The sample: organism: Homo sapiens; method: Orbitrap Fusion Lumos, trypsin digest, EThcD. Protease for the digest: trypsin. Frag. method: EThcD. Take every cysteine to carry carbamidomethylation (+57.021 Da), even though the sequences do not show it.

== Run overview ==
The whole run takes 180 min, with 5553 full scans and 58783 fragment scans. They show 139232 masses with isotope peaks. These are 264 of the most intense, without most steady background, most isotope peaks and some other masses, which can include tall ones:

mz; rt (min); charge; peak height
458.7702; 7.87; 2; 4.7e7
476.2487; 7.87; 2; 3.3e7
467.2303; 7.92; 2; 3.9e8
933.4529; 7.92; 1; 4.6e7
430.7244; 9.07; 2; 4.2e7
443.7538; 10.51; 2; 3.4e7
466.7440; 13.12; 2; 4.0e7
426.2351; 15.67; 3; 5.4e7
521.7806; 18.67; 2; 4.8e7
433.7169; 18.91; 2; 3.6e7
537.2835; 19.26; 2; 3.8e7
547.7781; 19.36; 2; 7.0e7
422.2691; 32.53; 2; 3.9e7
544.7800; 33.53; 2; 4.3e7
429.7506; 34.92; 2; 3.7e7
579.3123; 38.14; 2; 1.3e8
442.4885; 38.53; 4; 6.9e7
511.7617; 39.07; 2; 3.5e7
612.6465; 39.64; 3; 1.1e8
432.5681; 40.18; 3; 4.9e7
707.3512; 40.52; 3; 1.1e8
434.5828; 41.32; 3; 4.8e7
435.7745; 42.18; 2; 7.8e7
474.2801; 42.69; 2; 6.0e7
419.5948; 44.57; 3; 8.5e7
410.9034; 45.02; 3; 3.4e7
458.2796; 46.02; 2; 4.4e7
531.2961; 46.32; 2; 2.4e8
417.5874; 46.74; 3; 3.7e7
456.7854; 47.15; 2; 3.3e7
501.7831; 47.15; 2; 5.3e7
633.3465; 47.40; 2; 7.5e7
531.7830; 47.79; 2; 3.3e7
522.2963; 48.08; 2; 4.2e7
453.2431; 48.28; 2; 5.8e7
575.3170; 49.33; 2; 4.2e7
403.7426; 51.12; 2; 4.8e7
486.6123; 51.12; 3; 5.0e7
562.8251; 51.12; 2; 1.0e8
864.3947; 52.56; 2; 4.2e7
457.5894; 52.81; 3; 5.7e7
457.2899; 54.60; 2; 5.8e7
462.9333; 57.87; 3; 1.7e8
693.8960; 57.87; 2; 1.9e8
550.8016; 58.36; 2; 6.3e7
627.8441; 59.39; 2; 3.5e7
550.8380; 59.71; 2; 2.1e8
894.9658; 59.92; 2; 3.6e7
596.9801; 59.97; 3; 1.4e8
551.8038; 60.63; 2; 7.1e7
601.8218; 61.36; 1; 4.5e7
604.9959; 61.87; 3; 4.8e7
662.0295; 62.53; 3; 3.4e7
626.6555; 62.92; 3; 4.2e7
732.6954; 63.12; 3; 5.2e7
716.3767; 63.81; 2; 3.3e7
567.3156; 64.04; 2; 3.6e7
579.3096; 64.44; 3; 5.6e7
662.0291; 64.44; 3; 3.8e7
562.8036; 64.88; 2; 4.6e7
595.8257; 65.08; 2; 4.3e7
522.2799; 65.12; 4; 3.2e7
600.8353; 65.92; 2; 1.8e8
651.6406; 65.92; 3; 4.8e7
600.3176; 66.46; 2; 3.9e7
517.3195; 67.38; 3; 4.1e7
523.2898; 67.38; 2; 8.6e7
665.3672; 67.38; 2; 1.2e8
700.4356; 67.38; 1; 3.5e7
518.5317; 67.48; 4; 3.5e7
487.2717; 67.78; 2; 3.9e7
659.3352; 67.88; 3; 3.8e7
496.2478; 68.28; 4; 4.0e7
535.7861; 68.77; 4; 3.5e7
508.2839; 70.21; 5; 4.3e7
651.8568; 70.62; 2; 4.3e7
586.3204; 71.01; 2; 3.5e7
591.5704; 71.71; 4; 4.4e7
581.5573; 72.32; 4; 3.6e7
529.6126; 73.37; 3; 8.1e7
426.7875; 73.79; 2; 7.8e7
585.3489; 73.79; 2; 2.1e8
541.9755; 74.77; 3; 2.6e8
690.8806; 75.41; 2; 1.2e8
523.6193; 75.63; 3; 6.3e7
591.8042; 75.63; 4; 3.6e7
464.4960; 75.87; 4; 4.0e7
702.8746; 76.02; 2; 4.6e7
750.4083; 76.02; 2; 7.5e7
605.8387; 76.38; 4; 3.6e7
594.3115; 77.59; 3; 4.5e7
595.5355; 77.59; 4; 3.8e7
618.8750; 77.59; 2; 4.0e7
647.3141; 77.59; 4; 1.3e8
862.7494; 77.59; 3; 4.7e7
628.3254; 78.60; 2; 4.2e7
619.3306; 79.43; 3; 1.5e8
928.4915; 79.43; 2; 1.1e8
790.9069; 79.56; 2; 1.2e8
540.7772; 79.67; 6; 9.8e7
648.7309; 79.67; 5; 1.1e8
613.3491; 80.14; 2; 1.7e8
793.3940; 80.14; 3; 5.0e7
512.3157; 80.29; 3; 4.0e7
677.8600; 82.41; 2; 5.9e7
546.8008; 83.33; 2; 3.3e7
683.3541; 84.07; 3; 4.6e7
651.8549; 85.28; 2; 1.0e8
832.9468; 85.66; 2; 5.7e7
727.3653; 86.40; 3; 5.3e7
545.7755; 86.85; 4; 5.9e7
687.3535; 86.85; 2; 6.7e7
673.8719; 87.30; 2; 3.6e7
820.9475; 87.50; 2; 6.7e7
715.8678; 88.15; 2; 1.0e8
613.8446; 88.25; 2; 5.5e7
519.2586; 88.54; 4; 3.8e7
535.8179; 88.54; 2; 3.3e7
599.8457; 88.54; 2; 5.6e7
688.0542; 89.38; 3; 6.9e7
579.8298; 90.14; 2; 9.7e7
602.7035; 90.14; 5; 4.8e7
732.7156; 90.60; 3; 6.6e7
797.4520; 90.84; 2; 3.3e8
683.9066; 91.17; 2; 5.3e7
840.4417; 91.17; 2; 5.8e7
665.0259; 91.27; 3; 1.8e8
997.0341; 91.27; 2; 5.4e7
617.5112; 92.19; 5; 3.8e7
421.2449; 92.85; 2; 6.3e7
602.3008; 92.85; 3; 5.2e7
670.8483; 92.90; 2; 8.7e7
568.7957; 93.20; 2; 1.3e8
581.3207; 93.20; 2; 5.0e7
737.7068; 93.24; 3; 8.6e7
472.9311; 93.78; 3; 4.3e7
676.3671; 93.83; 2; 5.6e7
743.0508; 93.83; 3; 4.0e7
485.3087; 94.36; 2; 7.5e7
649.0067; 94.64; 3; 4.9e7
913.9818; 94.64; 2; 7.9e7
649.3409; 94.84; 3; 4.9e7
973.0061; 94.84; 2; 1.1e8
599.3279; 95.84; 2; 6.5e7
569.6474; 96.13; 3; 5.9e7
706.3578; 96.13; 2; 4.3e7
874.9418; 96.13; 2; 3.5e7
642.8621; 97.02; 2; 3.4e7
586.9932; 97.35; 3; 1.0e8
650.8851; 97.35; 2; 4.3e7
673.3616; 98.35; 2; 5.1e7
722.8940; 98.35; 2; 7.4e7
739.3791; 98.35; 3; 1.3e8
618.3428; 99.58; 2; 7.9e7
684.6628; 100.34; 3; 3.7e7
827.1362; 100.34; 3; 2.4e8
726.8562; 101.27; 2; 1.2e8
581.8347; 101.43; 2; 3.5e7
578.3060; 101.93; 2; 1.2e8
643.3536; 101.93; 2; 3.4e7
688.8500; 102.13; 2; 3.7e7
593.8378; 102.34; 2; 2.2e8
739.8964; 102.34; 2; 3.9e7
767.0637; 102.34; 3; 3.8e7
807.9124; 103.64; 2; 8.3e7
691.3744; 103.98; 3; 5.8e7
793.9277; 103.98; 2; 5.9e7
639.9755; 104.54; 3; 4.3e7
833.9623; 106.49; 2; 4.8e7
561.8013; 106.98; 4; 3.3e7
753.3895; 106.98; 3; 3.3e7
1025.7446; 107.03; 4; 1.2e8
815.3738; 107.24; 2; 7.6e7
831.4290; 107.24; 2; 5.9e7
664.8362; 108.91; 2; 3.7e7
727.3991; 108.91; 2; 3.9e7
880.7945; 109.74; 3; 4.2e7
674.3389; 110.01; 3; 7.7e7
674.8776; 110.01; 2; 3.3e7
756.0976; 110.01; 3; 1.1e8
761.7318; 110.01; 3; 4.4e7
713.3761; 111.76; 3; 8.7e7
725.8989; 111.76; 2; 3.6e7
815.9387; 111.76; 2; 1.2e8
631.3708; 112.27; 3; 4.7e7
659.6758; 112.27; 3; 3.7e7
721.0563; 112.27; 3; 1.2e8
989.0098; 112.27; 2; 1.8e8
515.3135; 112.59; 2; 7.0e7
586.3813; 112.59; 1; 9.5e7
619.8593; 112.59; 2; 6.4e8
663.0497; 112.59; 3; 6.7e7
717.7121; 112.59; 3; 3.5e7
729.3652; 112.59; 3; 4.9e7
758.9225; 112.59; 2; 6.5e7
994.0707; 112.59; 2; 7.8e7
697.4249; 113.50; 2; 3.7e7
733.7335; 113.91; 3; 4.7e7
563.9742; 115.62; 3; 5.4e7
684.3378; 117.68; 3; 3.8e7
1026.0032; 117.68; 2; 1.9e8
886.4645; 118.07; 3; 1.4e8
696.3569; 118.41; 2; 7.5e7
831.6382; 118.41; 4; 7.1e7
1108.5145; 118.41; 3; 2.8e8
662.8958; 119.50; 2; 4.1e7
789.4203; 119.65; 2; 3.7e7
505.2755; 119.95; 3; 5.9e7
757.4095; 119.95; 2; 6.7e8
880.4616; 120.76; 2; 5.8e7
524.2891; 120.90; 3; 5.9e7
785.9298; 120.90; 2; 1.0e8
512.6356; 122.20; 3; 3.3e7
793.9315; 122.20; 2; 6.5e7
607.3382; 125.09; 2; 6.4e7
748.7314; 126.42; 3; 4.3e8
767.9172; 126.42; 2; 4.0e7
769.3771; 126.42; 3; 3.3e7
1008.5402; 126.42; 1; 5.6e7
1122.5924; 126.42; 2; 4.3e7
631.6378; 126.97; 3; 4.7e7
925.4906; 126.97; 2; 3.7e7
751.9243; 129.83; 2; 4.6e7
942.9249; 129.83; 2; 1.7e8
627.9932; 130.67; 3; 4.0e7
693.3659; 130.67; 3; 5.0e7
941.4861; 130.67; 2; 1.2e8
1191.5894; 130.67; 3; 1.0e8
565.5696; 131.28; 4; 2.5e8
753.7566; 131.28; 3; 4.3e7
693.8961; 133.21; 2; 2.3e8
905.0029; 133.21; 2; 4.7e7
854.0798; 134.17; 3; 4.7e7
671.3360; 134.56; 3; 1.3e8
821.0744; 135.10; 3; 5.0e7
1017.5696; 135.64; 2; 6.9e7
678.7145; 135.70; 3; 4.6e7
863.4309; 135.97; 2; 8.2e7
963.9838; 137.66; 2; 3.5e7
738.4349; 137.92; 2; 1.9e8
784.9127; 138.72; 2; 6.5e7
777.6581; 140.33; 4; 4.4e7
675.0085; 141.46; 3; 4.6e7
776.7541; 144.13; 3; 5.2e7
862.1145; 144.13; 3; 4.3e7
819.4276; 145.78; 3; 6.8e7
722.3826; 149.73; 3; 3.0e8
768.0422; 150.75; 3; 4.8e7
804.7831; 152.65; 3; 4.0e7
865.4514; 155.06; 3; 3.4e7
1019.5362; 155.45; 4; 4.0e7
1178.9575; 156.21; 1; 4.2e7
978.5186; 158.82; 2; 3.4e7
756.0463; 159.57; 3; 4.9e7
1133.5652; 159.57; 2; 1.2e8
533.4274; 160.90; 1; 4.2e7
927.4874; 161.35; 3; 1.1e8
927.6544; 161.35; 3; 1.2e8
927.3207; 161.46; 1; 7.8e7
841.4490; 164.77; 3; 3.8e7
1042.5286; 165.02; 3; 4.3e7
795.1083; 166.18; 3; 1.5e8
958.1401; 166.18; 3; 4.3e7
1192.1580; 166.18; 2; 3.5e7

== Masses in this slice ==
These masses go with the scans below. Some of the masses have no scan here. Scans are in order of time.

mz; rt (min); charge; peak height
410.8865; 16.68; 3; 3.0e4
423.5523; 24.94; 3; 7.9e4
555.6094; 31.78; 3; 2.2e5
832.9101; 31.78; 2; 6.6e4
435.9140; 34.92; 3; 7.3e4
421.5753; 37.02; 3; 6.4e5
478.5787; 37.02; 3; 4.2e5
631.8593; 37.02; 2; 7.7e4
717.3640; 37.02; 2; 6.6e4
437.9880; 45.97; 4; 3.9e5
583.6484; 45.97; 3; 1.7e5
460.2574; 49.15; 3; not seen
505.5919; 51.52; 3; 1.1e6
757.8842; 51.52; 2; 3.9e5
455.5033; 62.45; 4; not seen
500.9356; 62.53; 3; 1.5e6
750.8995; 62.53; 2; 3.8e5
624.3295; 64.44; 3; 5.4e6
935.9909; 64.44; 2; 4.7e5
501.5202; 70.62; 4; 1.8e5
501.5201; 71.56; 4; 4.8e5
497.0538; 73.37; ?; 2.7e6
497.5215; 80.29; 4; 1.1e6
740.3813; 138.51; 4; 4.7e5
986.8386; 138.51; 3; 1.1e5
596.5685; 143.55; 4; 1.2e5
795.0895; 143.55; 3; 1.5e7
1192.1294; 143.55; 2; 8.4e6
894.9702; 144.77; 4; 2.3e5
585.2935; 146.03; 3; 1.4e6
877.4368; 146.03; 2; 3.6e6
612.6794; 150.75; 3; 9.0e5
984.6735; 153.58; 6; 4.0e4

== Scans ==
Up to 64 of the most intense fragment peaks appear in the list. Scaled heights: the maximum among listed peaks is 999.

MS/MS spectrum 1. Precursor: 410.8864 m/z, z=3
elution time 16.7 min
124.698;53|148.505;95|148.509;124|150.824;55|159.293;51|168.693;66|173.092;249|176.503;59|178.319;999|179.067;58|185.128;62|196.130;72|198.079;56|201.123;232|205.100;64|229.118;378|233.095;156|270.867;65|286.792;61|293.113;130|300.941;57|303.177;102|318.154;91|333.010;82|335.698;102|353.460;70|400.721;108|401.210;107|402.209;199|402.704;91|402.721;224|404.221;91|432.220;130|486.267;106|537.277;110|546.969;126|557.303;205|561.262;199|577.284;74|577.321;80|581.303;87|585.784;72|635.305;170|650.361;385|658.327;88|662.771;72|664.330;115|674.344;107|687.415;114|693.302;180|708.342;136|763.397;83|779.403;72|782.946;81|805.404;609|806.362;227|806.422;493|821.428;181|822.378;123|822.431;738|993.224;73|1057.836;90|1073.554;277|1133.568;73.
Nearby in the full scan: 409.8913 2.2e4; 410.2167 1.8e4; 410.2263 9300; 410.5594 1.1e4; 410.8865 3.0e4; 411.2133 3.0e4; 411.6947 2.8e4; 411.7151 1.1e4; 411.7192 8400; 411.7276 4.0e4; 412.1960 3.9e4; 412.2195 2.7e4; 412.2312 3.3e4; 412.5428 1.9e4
Fragment annotation: 303.177 = y2 | 432.220 = y3 | 561.262 = y4 | 674.344 = y5 | 658.327 = z5 | 486.267 = b4 | 557.303 = b5 | 335.698 = b6(2+) | 687.415 = c6 | 1073.554 = c9 | 537.277 = c9(2+)
Candidate: RESIALEEQR - weak

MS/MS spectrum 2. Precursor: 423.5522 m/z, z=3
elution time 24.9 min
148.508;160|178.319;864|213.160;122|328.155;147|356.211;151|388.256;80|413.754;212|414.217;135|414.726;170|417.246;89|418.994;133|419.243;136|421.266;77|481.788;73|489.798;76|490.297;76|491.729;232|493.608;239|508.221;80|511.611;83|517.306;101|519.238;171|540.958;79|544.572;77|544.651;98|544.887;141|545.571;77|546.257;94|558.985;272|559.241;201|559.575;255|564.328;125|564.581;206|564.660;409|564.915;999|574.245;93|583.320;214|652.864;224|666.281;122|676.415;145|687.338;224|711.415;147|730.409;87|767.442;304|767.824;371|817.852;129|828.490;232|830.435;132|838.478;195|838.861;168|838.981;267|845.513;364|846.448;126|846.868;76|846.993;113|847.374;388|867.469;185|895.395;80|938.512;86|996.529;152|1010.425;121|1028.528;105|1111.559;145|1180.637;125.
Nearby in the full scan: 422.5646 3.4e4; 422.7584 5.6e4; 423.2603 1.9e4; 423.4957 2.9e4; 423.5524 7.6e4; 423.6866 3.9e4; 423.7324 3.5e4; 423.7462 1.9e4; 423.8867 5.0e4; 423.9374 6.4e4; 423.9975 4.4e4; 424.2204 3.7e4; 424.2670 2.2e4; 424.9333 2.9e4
Fragment annotation: 559.241 = z5 | 687.338 = z6 | 1028.528 = z9 | 583.320 = c5 | 711.415 = c6 | 356.211 = c6(2+) | 996.529 = c9 | 1111.559 = c10
Candidate: HSLIDKMPGDR - weak

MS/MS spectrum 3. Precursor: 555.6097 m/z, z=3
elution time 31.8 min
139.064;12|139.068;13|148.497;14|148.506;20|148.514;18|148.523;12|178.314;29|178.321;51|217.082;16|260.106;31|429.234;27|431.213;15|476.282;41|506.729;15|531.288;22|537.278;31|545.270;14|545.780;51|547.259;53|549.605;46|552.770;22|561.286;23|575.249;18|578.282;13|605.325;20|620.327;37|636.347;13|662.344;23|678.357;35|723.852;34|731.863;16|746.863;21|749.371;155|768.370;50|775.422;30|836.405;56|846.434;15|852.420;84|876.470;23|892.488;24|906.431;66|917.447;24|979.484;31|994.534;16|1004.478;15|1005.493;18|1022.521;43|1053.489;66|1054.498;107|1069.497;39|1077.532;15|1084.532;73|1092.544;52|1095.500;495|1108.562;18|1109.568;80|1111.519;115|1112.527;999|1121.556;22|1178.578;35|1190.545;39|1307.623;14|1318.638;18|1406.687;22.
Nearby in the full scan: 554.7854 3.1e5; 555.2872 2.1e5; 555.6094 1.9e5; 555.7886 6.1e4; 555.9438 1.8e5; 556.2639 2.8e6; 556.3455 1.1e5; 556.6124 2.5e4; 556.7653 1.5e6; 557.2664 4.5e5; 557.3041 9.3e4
Fragment annotation: 561.286 = y5 | 846.434 = y7 | 731.863 = y13(2+) | 545.270 = z5 | 917.447 = z8 | 1004.478 = z9 | 1190.545 = z11 | 1318.638 = z12 | 723.852 = z13(2+) | 552.770 = b10(2+) | 476.282 = c4 | 605.325 = c5 | 662.344 = c6 | 749.371 = c7 | 836.405 = c8 | 1121.556 = c10 | 1178.578 = c11 | 1307.623 = c12 | 1406.687 = c13 | 768.370 = c14(2+) | 1005.493 = z9+H | 549.605 = precursor-H2O(3+)
Candidate: TTQKEGSSWVGEVEK - very strong
Apparently also in the isolation window: SETLFANAQK [z=2] - 217.082 = b2 | 431.213 = b4 | 531.288 = y5 | 578.282 = b5 | 678.357 = y6 | 892.488 = y8

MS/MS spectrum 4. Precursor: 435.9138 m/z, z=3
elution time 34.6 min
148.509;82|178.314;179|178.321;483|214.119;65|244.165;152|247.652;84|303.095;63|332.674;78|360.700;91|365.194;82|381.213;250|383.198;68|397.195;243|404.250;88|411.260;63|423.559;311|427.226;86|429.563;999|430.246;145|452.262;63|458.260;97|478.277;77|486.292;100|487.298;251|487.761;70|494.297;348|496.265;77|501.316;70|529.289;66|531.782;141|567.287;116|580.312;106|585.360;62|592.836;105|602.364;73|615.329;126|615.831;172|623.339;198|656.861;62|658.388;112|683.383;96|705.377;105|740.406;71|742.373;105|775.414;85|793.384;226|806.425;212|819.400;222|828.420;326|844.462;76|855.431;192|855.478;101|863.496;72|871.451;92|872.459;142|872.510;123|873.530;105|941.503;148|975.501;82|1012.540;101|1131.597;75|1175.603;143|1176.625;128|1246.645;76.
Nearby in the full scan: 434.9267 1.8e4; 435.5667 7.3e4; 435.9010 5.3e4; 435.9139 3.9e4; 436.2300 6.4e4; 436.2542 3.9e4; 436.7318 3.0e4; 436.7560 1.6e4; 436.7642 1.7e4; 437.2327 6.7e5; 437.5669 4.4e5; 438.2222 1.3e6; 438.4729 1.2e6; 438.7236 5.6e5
Fragment annotation: no ion series assigned
Candidate: unknown

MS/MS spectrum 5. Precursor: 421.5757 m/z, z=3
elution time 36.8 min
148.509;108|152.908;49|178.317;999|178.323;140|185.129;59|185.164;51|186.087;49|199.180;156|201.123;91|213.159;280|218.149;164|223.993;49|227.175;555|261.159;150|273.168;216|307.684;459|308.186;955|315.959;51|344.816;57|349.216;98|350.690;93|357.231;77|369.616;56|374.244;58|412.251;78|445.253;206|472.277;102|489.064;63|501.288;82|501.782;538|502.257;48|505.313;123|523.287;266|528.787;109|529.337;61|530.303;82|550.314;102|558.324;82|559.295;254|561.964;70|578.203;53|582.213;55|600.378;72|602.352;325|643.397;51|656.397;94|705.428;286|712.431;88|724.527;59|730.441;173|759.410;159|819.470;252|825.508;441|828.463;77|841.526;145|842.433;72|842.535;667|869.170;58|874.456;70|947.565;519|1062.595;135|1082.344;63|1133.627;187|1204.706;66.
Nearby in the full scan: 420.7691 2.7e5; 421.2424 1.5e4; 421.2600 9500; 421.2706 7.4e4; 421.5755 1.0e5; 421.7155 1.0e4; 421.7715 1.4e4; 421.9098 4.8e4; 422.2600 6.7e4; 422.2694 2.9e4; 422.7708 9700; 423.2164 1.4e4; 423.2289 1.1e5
Fragment annotation: 218.149 = y2 | 501.782 = y9(2+) | 558.324 = y10(2+) | 445.253 = z4 | 559.295 = z5 | 759.410 = z7 | 550.314 = z10(2+) | 261.159 = b2 | 374.244 = b3 | 523.287 = b9(2+) | 505.313 = c4 | 705.428 = c6 | 819.470 = c7 | 947.565 = c8 | 1062.595 = c9 | 1133.627 = c10 | 201.123 = y2-NH3 | 874.456 = z8+H
Candidate: FLLNTVNKDAK - very strong

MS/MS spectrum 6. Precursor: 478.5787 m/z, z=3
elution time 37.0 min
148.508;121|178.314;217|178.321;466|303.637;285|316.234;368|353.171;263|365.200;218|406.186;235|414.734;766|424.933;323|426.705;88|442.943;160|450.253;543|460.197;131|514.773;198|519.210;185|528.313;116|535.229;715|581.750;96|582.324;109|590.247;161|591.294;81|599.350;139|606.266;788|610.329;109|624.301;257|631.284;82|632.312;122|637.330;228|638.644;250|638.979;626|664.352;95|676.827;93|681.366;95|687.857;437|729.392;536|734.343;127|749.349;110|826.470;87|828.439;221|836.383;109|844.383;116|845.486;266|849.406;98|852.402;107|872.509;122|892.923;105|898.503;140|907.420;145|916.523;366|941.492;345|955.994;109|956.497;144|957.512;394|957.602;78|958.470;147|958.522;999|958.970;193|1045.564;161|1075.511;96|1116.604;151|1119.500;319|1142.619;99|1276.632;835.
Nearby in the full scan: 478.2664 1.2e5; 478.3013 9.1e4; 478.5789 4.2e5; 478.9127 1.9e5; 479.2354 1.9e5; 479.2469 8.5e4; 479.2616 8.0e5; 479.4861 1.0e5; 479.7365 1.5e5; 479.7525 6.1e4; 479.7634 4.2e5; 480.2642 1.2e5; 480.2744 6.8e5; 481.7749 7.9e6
Fragment annotation: 406.186 = y3 | 535.229 = y4 | 606.266 = y5 | 303.637 = y5(2+) | 353.171 = y6(2+) | 852.402 = y7 | 426.705 = y7(2+) | 632.312 = y11(2+) | 519.210 = z4 | 590.247 = z5 | 836.383 = z7 | 907.420 = z8 | 1119.500 = z10 | 624.301 = z11(2+) | 582.324 = b6 | 729.392 = b7 | 365.200 = b7(2+) | 414.734 = b8(2+) | 450.253 = b9(2+) | 514.773 = b10(2+) | 316.234 = c3 | 528.313 = c5 | 599.350 = c6 | 845.486 = c8 | 916.523 = c9 | 1045.564 = c10 | 1116.604 = c11 | 1276.632 = c12
Candidate: AVKDPAFVAEACR - very strong

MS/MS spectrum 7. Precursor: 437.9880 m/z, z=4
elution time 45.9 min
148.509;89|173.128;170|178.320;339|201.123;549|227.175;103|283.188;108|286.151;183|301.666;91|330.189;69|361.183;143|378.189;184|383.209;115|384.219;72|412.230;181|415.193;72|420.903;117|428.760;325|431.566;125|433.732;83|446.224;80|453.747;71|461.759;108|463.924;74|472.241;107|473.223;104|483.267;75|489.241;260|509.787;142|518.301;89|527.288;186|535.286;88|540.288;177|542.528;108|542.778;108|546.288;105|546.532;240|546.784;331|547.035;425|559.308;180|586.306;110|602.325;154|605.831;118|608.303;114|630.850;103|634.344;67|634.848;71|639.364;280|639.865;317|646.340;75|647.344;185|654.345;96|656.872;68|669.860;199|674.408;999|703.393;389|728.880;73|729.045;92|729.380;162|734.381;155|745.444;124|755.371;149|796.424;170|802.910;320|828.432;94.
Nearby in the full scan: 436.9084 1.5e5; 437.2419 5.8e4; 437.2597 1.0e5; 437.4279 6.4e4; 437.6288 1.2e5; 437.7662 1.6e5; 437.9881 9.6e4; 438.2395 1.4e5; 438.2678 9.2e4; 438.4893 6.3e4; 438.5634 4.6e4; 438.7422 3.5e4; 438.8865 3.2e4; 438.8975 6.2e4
Fragment annotation: 361.183 = y3 | 489.241 = y4 | 602.325 = y5 | 301.666 = y5(2+) | 473.223 = z4 | 586.306 = z5 | 828.432 = z7 | 605.831 = z11(2+) | 634.344 = z12(2+) | 669.860 = z13(2+) | 734.381 = z14(2+) | 802.910 = z15(2+) | 509.787 = b10(2+) | 383.209 = b11(3+) | 630.850 = b12(2+) | 420.903 = b12(3+) | 283.188 = c2 | 412.230 = c3 | 483.267 = c4 | 540.288 = c5 | 461.759 = c9(2+) | 518.301 = c10(2+) | 703.393 = c13(2+) | 796.424 = c15(2+) | 433.732 = precursor-NH3(4+) | 634.848 = z12(2+)+i
Candidate: KHEAGVPVSLELQEGR - very strong
Apparently also in the isolation window: KDTTIFFQADK [z=3] - 446.224 = b4 | 559.308 = b5 | 608.303 = y5 | 755.371 = y6

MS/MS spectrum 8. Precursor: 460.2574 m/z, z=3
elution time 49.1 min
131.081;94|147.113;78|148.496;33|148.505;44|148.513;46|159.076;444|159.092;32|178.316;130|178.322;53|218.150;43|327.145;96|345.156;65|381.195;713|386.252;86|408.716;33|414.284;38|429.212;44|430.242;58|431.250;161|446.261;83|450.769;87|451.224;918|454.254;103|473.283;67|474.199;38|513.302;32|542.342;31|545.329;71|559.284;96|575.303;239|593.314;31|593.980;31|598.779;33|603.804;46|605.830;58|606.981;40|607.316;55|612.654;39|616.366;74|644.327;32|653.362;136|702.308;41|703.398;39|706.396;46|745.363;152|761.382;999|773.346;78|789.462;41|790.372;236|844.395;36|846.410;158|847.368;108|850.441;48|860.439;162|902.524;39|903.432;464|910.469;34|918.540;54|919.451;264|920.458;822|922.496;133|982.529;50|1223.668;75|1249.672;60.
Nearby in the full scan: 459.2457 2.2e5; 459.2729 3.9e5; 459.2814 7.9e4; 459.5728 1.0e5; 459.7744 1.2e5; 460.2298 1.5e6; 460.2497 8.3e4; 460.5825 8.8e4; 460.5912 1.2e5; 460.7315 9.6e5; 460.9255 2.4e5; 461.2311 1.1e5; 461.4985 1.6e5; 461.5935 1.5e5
Fragment annotation: 147.113 = y1 | 545.329 = y5 | 616.366 = y6 | 703.398 = y7 | 850.441 = z8 | 653.362 = z12(2+) | 513.302 = b5 | 922.496 = c9 | 1249.672 = c12 | 408.716 = b8-H2O(2+) | 454.254 = precursor-H2O(3+)
Candidate: GKVVEYSAADLVK - strong

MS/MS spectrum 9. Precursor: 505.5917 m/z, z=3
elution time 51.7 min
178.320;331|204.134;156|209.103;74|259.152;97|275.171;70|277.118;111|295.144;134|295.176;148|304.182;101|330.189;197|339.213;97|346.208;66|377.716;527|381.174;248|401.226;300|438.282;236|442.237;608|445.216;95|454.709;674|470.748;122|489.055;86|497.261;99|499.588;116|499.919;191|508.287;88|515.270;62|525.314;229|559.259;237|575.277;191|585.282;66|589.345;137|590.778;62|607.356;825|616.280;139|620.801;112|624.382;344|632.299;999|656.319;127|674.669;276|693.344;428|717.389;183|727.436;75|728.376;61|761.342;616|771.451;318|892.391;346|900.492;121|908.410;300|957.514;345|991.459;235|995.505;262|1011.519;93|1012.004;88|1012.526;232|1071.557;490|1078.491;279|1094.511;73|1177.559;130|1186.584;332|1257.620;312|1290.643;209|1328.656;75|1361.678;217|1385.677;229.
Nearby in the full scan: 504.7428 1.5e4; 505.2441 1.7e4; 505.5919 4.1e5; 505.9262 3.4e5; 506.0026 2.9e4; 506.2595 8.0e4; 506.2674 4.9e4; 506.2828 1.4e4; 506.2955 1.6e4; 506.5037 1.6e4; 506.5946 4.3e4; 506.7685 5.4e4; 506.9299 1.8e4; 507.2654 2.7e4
Fragment annotation: 204.134 = y2 | 275.171 = y3 | 346.208 = y4 | 575.277 = y6 | 632.299 = y7 | 761.342 = y8 | 381.174 = y8(2+) | 908.410 = y9 | 454.709 = y9(2+) | 1094.511 = y11 | 259.152 = z3 | 330.189 = z4 | 445.216 = z5 | 559.259 = z6 | 616.280 = z7 | 892.391 = z9 | 991.459 = z10 | 1078.491 = z11 | 1177.559 = z12 | 1290.643 = z13 | 1361.678 = z14 | 209.103 = b2 | 508.287 = b5 | 607.356 = b6 | 304.182 = b6(2+) | 377.716 = b7(2+) | 442.237 = b8(2+) | 470.748 = b9(2+) | 585.282 = b11(2+) | 620.801 = b12(2+) | 656.319 = b13(2+) | 339.213 = c3 | 438.282 = c4 | 525.314 = c5 | 624.382 = c6 | 771.451 = c7 | 900.492 = c8 | 957.514 = c9 | 1071.557 = c10 | 1186.584 = c11 | 1257.620 = c12 | 1328.656 = c13 | 1385.677 = c14 | 693.344 = c14(2+) | 589.345 = b6-H2O | 295.176 = b6-H2O(2+) | 499.588 = precursor-H2O(3+) | 499.919 = precursor-NH3(3+) | 277.118 = internal-FE
Candidate: HALVSVFEGNDAAGK - very strong

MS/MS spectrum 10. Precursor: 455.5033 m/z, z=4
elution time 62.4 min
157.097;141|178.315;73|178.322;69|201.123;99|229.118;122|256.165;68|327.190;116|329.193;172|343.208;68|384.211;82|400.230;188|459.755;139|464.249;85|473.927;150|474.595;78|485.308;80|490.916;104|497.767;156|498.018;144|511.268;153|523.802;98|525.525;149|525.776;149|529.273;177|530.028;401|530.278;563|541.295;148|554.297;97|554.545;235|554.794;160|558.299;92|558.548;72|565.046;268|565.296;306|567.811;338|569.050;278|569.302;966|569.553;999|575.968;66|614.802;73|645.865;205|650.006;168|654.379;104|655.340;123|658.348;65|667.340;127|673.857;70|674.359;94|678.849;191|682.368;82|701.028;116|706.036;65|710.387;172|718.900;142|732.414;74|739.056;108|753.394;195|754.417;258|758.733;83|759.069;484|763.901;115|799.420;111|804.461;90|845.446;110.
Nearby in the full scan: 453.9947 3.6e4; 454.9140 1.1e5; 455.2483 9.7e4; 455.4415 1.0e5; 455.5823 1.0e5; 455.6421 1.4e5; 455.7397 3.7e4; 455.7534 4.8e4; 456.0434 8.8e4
Fragment annotation: 329.193 = y3 | 400.230 = y4 | 529.273 = y5 | 569.302 = y15(3+) | 384.211 = z4 | 845.446 = z15(2+) | 645.865 = b11(2+) | 710.387 = b12(2+) | 473.927 = b12(3+) | 485.308 = c4 | 541.295 = c9(2+) | 654.379 = c11(2+) | 718.900 = c12(2+) | 754.417 = c13(2+) | 565.296 = b5-NH3
Candidate: IKPENMHITLIEAGPR - moderate

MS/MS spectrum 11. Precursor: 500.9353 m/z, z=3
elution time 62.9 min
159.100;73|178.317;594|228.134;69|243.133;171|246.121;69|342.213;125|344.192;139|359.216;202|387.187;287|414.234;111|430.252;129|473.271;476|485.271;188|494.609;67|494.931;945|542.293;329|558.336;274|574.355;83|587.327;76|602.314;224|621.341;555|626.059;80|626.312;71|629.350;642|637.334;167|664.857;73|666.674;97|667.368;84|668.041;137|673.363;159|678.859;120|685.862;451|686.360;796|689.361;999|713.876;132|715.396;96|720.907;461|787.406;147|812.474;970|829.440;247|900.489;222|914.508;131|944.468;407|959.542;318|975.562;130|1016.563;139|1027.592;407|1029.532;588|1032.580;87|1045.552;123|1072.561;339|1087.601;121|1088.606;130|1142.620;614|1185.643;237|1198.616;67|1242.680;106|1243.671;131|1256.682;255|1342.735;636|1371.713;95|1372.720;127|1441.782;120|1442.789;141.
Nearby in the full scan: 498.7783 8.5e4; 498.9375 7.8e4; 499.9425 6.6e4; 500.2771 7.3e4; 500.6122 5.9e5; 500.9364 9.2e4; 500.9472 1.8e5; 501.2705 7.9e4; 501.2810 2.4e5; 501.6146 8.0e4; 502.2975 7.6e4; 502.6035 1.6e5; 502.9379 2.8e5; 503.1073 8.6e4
Fragment annotation: 574.355 = y5 | 1045.552 = y9 | 637.334 = y11(2+) | 1372.720 = y12 | 246.121 = z2 | 558.336 = z5 | 673.363 = z6 | 787.406 = z7 | 900.489 = z8 | 1029.532 = z9 | 678.859 = z12(2+) | 228.134 = b2 | 473.271 = c4 | 602.314 = c5 | 715.396 = c6 | 829.440 = c7 | 944.468 = c8 | 1072.561 = c9 | 1185.643 = c10 | 1256.682 = c11 | 1371.713 = c12 | 686.360 = c12(2+) | 494.931 = precursor-H2O(3+)
Candidate: QVLDELNDKLADK - very strong

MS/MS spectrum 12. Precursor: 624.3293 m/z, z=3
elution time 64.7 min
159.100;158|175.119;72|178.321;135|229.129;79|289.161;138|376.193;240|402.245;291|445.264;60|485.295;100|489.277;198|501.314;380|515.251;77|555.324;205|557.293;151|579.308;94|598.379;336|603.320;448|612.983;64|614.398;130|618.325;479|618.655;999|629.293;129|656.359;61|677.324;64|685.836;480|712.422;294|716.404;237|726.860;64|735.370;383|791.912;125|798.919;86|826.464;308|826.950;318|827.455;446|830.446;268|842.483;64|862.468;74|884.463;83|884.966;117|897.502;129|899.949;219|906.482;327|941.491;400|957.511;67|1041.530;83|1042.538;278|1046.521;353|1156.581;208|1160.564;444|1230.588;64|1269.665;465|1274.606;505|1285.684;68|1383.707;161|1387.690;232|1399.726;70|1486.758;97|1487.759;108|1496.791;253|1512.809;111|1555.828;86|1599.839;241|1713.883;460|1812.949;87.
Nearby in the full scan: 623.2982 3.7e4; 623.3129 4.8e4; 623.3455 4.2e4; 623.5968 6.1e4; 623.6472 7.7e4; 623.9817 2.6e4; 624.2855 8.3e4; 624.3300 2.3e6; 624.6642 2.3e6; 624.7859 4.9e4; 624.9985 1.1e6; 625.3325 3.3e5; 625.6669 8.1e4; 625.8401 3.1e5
Fragment annotation: 175.119 = y1 | 289.161 = y2 | 402.245 = y3 | 501.314 = y4 | 614.398 = y5 | 842.483 = y7 | 957.511 = y8 | 1285.684 = y11 | 1399.726 = y12 | 1512.809 = y13 | 159.100 = z1 | 485.295 = z4 | 598.379 = z5 | 712.422 = z6 | 826.464 = z7 | 941.491 = z8 | 1042.538 = z9 | 1156.581 = z10 | 1269.665 = z11 | 1383.707 = z12 | 1496.791 = z13 | 826.950 = z14(2+) | 884.463 = z15(2+) | 515.251 = b9(2+) | 629.293 = b11(2+) | 685.836 = b12(2+) | 735.370 = b13(2+) | 791.912 = b14(2+) | 376.193 = c3 | 489.277 = c4 | 603.320 = c5 | 716.404 = c6 | 830.446 = c7 | 1046.521 = c9 | 1160.564 = c10 | 1274.606 = c11 | 1387.690 = c12 | 1486.758 = c13 | 1599.839 = c14 | 1713.883 = c15 | 1041.530 = y9-NH3 | 677.324 = b12-NH3(2+) | 726.860 = b13-NH3(2+) | 618.325 = precursor-H2O(3+) | 618.655 = precursor-NH3(3+) | 827.455 = z14(2+)+i | 884.966 = z15(2+)+i | 1487.759 = c13+i
Candidate: SDRLNLNTDNNLVINR - very strong

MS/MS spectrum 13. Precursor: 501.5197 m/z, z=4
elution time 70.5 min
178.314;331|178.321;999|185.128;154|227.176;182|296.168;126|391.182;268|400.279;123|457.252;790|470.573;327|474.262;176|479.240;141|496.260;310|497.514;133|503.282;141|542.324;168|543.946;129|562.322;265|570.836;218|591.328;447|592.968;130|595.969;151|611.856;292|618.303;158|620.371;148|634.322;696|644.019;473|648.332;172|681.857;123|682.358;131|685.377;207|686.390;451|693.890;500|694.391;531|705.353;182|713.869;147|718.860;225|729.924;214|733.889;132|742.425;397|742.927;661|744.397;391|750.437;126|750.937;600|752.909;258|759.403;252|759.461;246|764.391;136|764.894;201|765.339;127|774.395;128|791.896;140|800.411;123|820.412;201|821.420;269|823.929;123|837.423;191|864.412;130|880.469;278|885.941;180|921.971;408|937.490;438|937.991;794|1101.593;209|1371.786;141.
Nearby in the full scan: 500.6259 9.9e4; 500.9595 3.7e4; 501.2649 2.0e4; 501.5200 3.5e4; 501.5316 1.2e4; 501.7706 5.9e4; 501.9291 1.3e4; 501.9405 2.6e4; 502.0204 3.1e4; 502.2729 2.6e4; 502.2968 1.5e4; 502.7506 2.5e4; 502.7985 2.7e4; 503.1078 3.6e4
Fragment annotation: 503.282 = y4 | 634.322 = y5 | 391.182 = y6(2+) | 820.412 = y14(2+) | 592.968 = y15(3+) | 618.303 = z5 | 765.339 = z6 | 864.412 = z7 | 227.176 = b2 | 562.322 = b10(2+) | 611.856 = b11(2+) | 685.377 = b12(2+) | 457.252 = b12(3+) | 543.946 = b14(3+) | 759.461 = c6 | 542.324 = c9(2+) | 570.836 = c10(2+) | 620.371 = c11(2+) | 693.890 = c12(2+) | 759.403 = c13(2+) | 823.929 = c14(2+) | 880.469 = c15(2+) | 937.490 = c16(2+) | 694.391 = c12(2+)+i | 937.991 = c16(2+)+i
Candidate: LLHIHQNIPGVM[Oxidation]MEINK - very strong

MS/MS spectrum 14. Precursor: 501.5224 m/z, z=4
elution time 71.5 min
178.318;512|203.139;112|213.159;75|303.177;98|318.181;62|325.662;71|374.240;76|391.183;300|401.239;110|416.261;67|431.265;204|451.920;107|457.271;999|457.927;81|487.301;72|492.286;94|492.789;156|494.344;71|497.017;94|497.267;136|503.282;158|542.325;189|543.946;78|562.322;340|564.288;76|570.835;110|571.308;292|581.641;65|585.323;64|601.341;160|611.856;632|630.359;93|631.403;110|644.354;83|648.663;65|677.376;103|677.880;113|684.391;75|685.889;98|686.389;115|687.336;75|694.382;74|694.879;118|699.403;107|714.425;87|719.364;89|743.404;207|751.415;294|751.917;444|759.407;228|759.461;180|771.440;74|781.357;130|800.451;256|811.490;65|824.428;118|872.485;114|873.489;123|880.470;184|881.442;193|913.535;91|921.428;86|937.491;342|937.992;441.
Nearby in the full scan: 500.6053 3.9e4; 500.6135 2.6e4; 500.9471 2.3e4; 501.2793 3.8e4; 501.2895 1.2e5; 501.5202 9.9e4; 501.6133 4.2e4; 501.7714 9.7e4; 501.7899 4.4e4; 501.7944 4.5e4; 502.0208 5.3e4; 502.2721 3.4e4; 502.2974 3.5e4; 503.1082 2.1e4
The same precursor as scan 13. A modification may sit on another residue here, which would move the fragments between the two sites. Recurring here: that scan's c6, c9(2+), c10(2+), c13(2+), c15(2+), c16(2+), y4 and y6(2+).
Fragment annotation: 374.240 = y3 | 503.282 = y4 | 325.662 = y5(2+) | 781.357 = y6 | 391.183 = y6(2+) | 921.428 = z8 | 687.336 = z12(2+) | 562.322 = b10(2+) | 611.856 = b11(2+) | 677.376 = b12(2+) | 451.920 = b12(3+) | 543.946 = b14(3+) | 581.641 = b15(3+) | 494.344 = c4 | 631.403 = c5 | 759.461 = c6 | 542.325 = c9(2+) | 570.835 = c10(2+) | 685.889 = c12(2+) | 759.407 = c13(2+) | 880.470 = c15(2+) | 937.491 = c16(2+) | 497.017 = precursor-H2O(4+) | 497.267 = precursor-NH3(4+) | 677.880 = b12(2+)+i | 686.389 = c12(2+)+i | 937.992 = c16(2+)+i
Candidate: LLHIHQNIPGVMM[Oxidation]EINK - very strong
Apparently also in the isolation window: SSLLNALAGR [z=2] - 303.177 = y3 | 401.239 = b4 | 416.261 = y4 | 487.301 = y5 | 601.341 = y6 | 699.403 = b7 | 714.425 = y7

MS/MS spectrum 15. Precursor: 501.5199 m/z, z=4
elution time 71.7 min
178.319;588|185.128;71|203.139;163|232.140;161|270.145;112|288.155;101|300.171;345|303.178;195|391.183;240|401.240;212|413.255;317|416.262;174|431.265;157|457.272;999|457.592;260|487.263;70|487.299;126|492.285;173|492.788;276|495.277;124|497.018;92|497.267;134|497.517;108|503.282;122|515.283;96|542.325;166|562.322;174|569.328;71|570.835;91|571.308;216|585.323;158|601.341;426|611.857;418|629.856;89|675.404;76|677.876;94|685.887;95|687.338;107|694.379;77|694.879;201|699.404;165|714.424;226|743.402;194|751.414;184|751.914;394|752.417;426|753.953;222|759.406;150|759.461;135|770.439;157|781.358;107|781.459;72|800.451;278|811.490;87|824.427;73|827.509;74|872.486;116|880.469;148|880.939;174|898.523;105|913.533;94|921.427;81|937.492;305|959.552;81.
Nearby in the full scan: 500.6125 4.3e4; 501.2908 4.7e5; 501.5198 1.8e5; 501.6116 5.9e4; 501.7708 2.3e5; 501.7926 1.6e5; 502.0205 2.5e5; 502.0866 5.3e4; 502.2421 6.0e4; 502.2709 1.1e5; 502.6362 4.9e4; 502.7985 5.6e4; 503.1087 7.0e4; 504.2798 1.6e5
The same precursor as scan 13. A modification may sit on another residue here, which would move the fragments between the two sites. Shared peaks include scan 13's c6, c9(2+), c10(2+), c13(2+), c15(2+), c16(2+), y4 and y6(2+).
Fragment annotation: 503.282 = y4 | 781.358 = y6 | 391.183 = y6(2+) | 487.263 = z4 | 921.427 = z8 | 687.338 = z12(2+) | 880.939 = z15(2+) | 562.322 = b10(2+) | 611.857 = b11(2+) | 759.461 = c6 | 542.325 = c9(2+) | 570.835 = c10(2+) | 685.887 = c12(2+) | 457.592 = c12(3+) | 759.406 = c13(2+) | 880.469 = c15(2+) | 937.492 = c16(2+) | 497.018 = precursor-H2O(4+) | 497.267 = precursor-NH3(4+) | 497.517 = precursor-NH3(4+)+i
Candidate: LLHIHQNIPGVMM[Oxidation]EINK - strong
Apparently also in the isolation window: SSLLNALAGR [z=2] - 232.140 = y2 | 288.155 = b3 | 303.178 = y3 | 401.240 = b4 | 416.262 = y4 | 487.299 = y5 | 515.283 = b5 | 601.341 = y6 | 699.404 = b7 | 714.424 = y7 | 770.439 = b8 | 827.509 = y8

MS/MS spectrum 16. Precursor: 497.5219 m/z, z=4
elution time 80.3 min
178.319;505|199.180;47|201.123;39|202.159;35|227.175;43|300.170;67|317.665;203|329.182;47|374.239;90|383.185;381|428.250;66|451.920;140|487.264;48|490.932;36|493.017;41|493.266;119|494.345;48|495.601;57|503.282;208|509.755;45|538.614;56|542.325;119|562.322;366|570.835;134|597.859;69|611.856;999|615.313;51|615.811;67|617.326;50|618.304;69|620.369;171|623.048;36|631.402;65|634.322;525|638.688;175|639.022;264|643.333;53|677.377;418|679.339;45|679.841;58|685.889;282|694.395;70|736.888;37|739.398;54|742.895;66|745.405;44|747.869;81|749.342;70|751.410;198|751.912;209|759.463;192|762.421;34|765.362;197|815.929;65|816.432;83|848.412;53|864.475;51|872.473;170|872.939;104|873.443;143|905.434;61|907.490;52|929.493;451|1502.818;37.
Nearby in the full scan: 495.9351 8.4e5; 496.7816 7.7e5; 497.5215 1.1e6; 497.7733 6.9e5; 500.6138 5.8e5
Against scan 13, this peptide measures about 15.99 Da lighter. Recurring here: that scan's b11(2+), c6, c9(2+), c10(2+), c11(2+), y4, y5 and z5. Shifted by that mass, divided by the ion's charge: scan 13's b12(2+) to 677.377, b12(3+) to 451.920, b14(3+) to 538.614, c12(2+) to 685.889, c13(2+) to 751.410.
Fragment annotation: 374.239 = y3 | 503.282 = y4 | 634.322 = y5 | 317.665 = y5(2+) | 765.362 = y6 | 383.185 = y6(2+) | 509.755 = y9(2+) | 487.264 = z4 | 618.304 = z5 | 749.342 = z6 | 848.412 = z7 | 905.434 = z8 | 615.313 = z11(2+) | 679.339 = z12(2+) | 747.869 = z13(2+) | 872.939 = z15(2+) | 227.175 = b2 | 562.322 = b10(2+) | 611.856 = b11(2+) | 677.377 = b12(2+) | 451.920 = b12(3+) | 742.895 = b13(2+) | 495.601 = b13(3+) | 538.614 = b14(3+) | 494.345 = c4 | 631.402 = c5 | 759.463 = c6 | 542.325 = c9(2+) | 570.835 = c10(2+) | 620.369 = c11(2+) | 685.889 = c12(2+) | 751.410 = c13(2+) | 815.929 = c14(2+) | 872.473 = c15(2+) | 929.493 = c16(2+) | 199.180 = a2 | 493.017 = precursor-H2O(4+) | 493.266 = precursor-NH3(4+) | 615.811 = z11(2+)+i | 679.841 = z12(2+)+i | 751.912 = c13(2+)+i | 816.432 = c14(2+)+i | 873.443 = z15(2+)+i
Candidate: LLHIHQNIPGVMMEINK - very strong

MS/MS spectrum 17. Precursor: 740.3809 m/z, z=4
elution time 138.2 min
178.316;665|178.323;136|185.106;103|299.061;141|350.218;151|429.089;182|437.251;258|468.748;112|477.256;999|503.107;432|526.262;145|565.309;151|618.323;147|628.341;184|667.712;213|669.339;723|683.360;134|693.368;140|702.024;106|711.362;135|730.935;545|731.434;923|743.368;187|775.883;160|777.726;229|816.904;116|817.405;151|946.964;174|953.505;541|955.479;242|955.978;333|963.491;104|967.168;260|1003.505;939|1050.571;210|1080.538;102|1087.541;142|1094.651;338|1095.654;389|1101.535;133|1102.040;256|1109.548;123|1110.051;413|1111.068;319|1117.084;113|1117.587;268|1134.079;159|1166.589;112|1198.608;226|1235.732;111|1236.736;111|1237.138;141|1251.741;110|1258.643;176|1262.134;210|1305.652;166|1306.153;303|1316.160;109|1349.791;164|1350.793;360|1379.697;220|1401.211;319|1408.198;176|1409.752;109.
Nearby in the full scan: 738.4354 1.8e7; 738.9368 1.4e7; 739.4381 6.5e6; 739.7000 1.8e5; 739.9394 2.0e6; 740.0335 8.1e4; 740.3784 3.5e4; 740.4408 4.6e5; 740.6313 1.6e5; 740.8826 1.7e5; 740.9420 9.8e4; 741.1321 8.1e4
Fragment annotation: 628.341 = y6 | 743.368 = y7 | 953.505 = y9 | 477.256 = y9(2+) | 1050.571 = z10 | 1409.752 = z13 | 1134.079 = z20(2+) | 1262.134 = z22(2+) | 1305.652 = z23(2+) | 816.904 = b14(2+) | 946.964 = b16(2+) | 1003.505 = b17(2+) | 669.339 = b17(3+) | 777.726 = b20(3+) | 350.218 = c3 | 437.251 = c4 | 565.309 = c5 | 693.368 = c6 | 468.748 = c8(2+) | 526.262 = c9(2+) | 618.323 = c11(2+) | 711.362 = c12(2+) | 775.883 = c13(2+) | 955.479 = c16(2+) | 1117.084 = c19(2+) | 1258.643 = c22(2+) | 1316.160 = c23(2+) | 1401.211 = c25(2+) | 817.405 = b14(2+)+i | 955.978 = c16(2+)+i | 1117.587 = c19(2+)+i | 1306.153 = z23(2+)+i
Candidate: KGFSQQKDDALWEVPYLPIDPADIGR - very strong

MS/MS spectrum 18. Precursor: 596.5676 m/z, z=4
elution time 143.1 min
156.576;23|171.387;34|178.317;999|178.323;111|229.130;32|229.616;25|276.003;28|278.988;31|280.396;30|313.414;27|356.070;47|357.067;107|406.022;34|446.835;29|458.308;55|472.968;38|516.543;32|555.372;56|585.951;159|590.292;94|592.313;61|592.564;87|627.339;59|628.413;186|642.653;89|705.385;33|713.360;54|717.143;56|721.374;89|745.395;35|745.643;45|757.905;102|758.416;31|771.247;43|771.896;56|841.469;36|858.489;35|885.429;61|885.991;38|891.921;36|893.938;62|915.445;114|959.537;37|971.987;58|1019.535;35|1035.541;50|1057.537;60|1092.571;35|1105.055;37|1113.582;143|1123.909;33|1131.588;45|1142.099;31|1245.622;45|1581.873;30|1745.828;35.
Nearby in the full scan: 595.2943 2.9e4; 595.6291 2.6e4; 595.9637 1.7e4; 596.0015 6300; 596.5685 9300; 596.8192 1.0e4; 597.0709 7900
Fragment annotation: 458.308 = y4 | 628.413 = y6 | 721.374 = y14(2+) | 771.896 = y15(2+) | 1035.541 = y20(2+) | 555.372 = z5 | 627.339 = z12(2+) | 713.360 = z14(2+) | 841.469 = b8 | 858.489 = c8 | 959.537 = c9 | 1131.588 = c11 | 1245.622 = c12 | 592.313 = precursor-NH3(4+) | 592.564 = precursor-NH3(4+)+i
Candidate: ALEALTELTGDNADQNVGIAVLR - strong

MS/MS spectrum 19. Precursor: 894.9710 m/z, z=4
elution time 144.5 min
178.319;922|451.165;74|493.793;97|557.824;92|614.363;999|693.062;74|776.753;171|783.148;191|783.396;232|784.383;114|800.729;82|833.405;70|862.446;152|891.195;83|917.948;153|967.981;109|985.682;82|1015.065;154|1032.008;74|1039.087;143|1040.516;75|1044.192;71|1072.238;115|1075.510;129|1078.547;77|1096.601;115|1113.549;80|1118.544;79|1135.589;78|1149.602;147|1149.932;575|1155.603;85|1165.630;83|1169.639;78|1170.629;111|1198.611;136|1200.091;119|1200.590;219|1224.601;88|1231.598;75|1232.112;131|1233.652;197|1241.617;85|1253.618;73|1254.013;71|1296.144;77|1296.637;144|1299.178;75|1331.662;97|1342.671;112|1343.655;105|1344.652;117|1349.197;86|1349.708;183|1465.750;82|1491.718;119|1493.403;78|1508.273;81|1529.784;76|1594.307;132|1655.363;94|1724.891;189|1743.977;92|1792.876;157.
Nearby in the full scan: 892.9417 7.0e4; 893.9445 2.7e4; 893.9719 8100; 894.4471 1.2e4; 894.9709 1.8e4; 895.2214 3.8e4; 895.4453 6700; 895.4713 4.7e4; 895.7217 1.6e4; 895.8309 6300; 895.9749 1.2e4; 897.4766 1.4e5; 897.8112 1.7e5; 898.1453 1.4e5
Fragment annotation: 1232.112 = y21(2+) | 1296.144 = y22(2+) | 1331.662 = y23(2+) | 917.948 = z15(2+) | 1032.008 = z17(2+) | 1075.510 = z18(2+) | 1655.363 = z30(2+) | 1149.602 = z31(3+) | 493.793 = b10(2+) | 557.824 = b11(2+) | 614.363 = b12(2+) | 1743.977 = c17 | 1169.639 = c22(2+) | 1233.652 = c23(2+) | 1465.750 = c27(2+) | 1529.784 = c28(2+) | 1594.307 = c29(2+) | 1149.932 = c31(3+) | 1118.544 = y19-NH3(2+) | 1241.617 = z10+H | 1296.637 = y22(2+)+i
Candidate: NHVPVLAIAAQIPSSEVGLNYFQETHPQELFK - strong

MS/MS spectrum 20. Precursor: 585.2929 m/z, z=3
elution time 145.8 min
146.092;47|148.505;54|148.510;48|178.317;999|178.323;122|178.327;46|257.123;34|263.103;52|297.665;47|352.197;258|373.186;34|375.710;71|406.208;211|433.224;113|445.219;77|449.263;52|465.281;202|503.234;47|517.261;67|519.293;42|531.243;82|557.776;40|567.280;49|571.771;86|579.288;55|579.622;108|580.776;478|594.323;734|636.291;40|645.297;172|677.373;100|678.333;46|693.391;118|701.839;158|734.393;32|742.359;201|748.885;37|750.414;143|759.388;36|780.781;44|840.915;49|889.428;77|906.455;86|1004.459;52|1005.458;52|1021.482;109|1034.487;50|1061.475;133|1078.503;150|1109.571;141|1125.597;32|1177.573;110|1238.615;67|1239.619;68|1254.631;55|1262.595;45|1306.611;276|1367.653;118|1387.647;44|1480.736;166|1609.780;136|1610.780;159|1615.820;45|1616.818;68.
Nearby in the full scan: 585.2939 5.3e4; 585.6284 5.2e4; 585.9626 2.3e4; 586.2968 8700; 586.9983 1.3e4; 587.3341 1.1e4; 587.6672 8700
Fragment annotation: 352.197 = y3 | 465.281 = y4 | 594.323 = y5 | 297.665 = y5(2+) | 693.391 = y6 | 750.414 = y7 | 375.710 = y7(2+) | 433.224 = y8(2+) | 1125.597 = y10 | 1254.631 = y11 | 748.885 = y13(2+) | 449.263 = z4 | 677.373 = z6 | 734.393 = z7 | 1109.571 = z10 | 1238.615 = z11 | 1367.653 = z12 | 1480.736 = z13 | 1609.780 = z14 | 742.359 = b6 | 889.428 = b7 | 1004.459 = b8 | 1061.475 = b9 | 146.092 = c1 | 517.261 = c4 | 759.388 = c6 | 906.455 = c7 | 1021.482 = c8 | 1078.503 = c9 | 1177.573 = c10 | 1306.611 = c11 | 1615.820 = c14 | 1239.619 = z11+H | 645.297 = c5-H | 579.288 = precursor-H2O(3+) | 579.622 = precursor-NH3(3+) | 263.103 = internal-FD | 1005.458 = b8+i | 1610.780 = z14+i | 1616.818 = c14+i
Candidate: QELEELFDGVELPVH - very strong

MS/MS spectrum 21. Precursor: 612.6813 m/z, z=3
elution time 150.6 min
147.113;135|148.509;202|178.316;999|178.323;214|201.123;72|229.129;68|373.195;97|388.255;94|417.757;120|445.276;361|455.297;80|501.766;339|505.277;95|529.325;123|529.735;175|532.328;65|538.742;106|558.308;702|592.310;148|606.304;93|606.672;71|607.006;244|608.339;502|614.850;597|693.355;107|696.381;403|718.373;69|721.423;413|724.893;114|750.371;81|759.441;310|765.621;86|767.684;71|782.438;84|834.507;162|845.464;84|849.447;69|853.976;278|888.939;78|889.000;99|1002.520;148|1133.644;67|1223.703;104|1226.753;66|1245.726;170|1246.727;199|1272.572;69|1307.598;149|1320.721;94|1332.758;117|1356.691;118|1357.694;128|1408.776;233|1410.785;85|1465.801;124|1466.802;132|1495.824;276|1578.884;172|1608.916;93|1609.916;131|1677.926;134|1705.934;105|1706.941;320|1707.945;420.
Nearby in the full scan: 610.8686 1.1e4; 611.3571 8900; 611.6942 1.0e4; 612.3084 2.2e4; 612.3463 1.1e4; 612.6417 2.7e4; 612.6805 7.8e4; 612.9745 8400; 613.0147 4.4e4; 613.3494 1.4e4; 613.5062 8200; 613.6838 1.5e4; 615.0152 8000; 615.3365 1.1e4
Fragment annotation: 147.113 = y1 | 388.255 = y3 | 445.276 = y4 | 608.339 = y5 | 721.423 = y6 | 834.507 = y7 | 417.757 = y7(2+) | 1332.758 = z13 | 1495.824 = z14 | 1608.916 = z15 | 1002.520 = b10 | 229.129 = c2 | 505.277 = c4 | 592.310 = c5 | 693.355 = c6 | 750.371 = c7 | 849.447 = c8 | 1245.726 = c12 | 1408.776 = c13 | 1465.801 = c14 | 1578.884 = c15 | 1706.941 = c16 | 1609.916 = z15+H | 1705.934 = c16-H | 606.672 = precursor-H2O(3+) | 607.006 = precursor-NH3(3+) | 1246.727 = c12+i | 1466.802 = c14+i | 1707.945 = c16+i
Candidate: NPIYSTGVGLLLYGLQK - very strong

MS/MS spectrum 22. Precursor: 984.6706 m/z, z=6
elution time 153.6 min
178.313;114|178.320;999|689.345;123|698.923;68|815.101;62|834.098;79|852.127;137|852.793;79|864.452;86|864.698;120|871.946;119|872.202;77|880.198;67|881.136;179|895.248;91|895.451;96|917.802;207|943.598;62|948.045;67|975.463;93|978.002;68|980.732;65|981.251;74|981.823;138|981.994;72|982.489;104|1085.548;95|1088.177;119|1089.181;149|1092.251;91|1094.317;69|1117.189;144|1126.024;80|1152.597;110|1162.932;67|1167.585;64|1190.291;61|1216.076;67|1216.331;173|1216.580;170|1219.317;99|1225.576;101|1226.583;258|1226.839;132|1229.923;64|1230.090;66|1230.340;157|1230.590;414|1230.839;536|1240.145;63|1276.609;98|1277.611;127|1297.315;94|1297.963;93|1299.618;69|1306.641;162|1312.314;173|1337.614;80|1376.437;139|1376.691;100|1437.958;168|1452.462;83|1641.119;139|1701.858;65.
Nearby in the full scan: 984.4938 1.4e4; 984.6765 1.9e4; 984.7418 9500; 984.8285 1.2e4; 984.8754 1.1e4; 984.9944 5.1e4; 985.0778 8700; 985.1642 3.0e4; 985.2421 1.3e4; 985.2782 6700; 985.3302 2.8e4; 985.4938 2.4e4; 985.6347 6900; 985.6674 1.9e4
Fragment annotation: no ion series assigned
Candidate: no reliable match

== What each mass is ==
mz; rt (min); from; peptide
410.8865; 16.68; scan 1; RESIALEEQR (uncertain)
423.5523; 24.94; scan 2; HSLIDKMPGDR (only a guess)
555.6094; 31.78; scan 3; TTQKEGSSWVGEVEK
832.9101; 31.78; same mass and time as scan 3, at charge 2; TTQKEGSSWVGEVEK
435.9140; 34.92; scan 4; no label
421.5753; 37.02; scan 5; FLLNTVNKDAK
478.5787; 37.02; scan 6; AVKDPAFVAEACR
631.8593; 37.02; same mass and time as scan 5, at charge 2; FLLNTVNKDAK
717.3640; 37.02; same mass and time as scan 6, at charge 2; AVKDPAFVAEACR
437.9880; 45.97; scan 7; KHEAGVPVSLELQEGR
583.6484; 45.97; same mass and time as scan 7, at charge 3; KHEAGVPVSLELQEGR
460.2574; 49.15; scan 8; GKVVEYSAADLVK
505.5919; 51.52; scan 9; HALVSVFEGNDAAGK
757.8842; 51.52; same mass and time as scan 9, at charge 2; HALVSVFEGNDAAGK
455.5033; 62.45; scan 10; IKPENMHITLIEAGPR (uncertain)
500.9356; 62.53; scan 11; QVLDELNDKLADK
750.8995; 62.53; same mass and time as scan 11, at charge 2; QVLDELNDKLADK
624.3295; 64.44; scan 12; SDRLNLNTDNNLVINR
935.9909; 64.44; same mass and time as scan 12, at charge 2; SDRLNLNTDNNLVINR
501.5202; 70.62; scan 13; LLHIHQNIPGVM[Oxidation]MEINK
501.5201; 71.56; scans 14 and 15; LLHIHQNIPGVMM[Oxidation]EINK
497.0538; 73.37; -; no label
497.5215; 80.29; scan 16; LLHIHQNIPGVMMEINK
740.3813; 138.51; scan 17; KGFSQQKDDALWEVPYLPIDPADIGR
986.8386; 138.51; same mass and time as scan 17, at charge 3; KGFSQQKDDALWEVPYLPIDPADIGR
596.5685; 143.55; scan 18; ALEALTELTGDNADQNVGIAVLR
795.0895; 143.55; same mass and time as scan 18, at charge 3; ALEALTELTGDNADQNVGIAVLR
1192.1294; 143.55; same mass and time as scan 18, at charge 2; ALEALTELTGDNADQNVGIAVLR
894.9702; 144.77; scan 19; NHVPVLAIAAQIPSSEVGLNYFQETHPQELFK
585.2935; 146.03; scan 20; QELEELFDGVELPVH
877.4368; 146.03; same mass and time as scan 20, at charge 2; QELEELFDGVELPVH
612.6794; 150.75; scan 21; NPIYSTGVGLLLYGLQK
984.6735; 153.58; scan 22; no label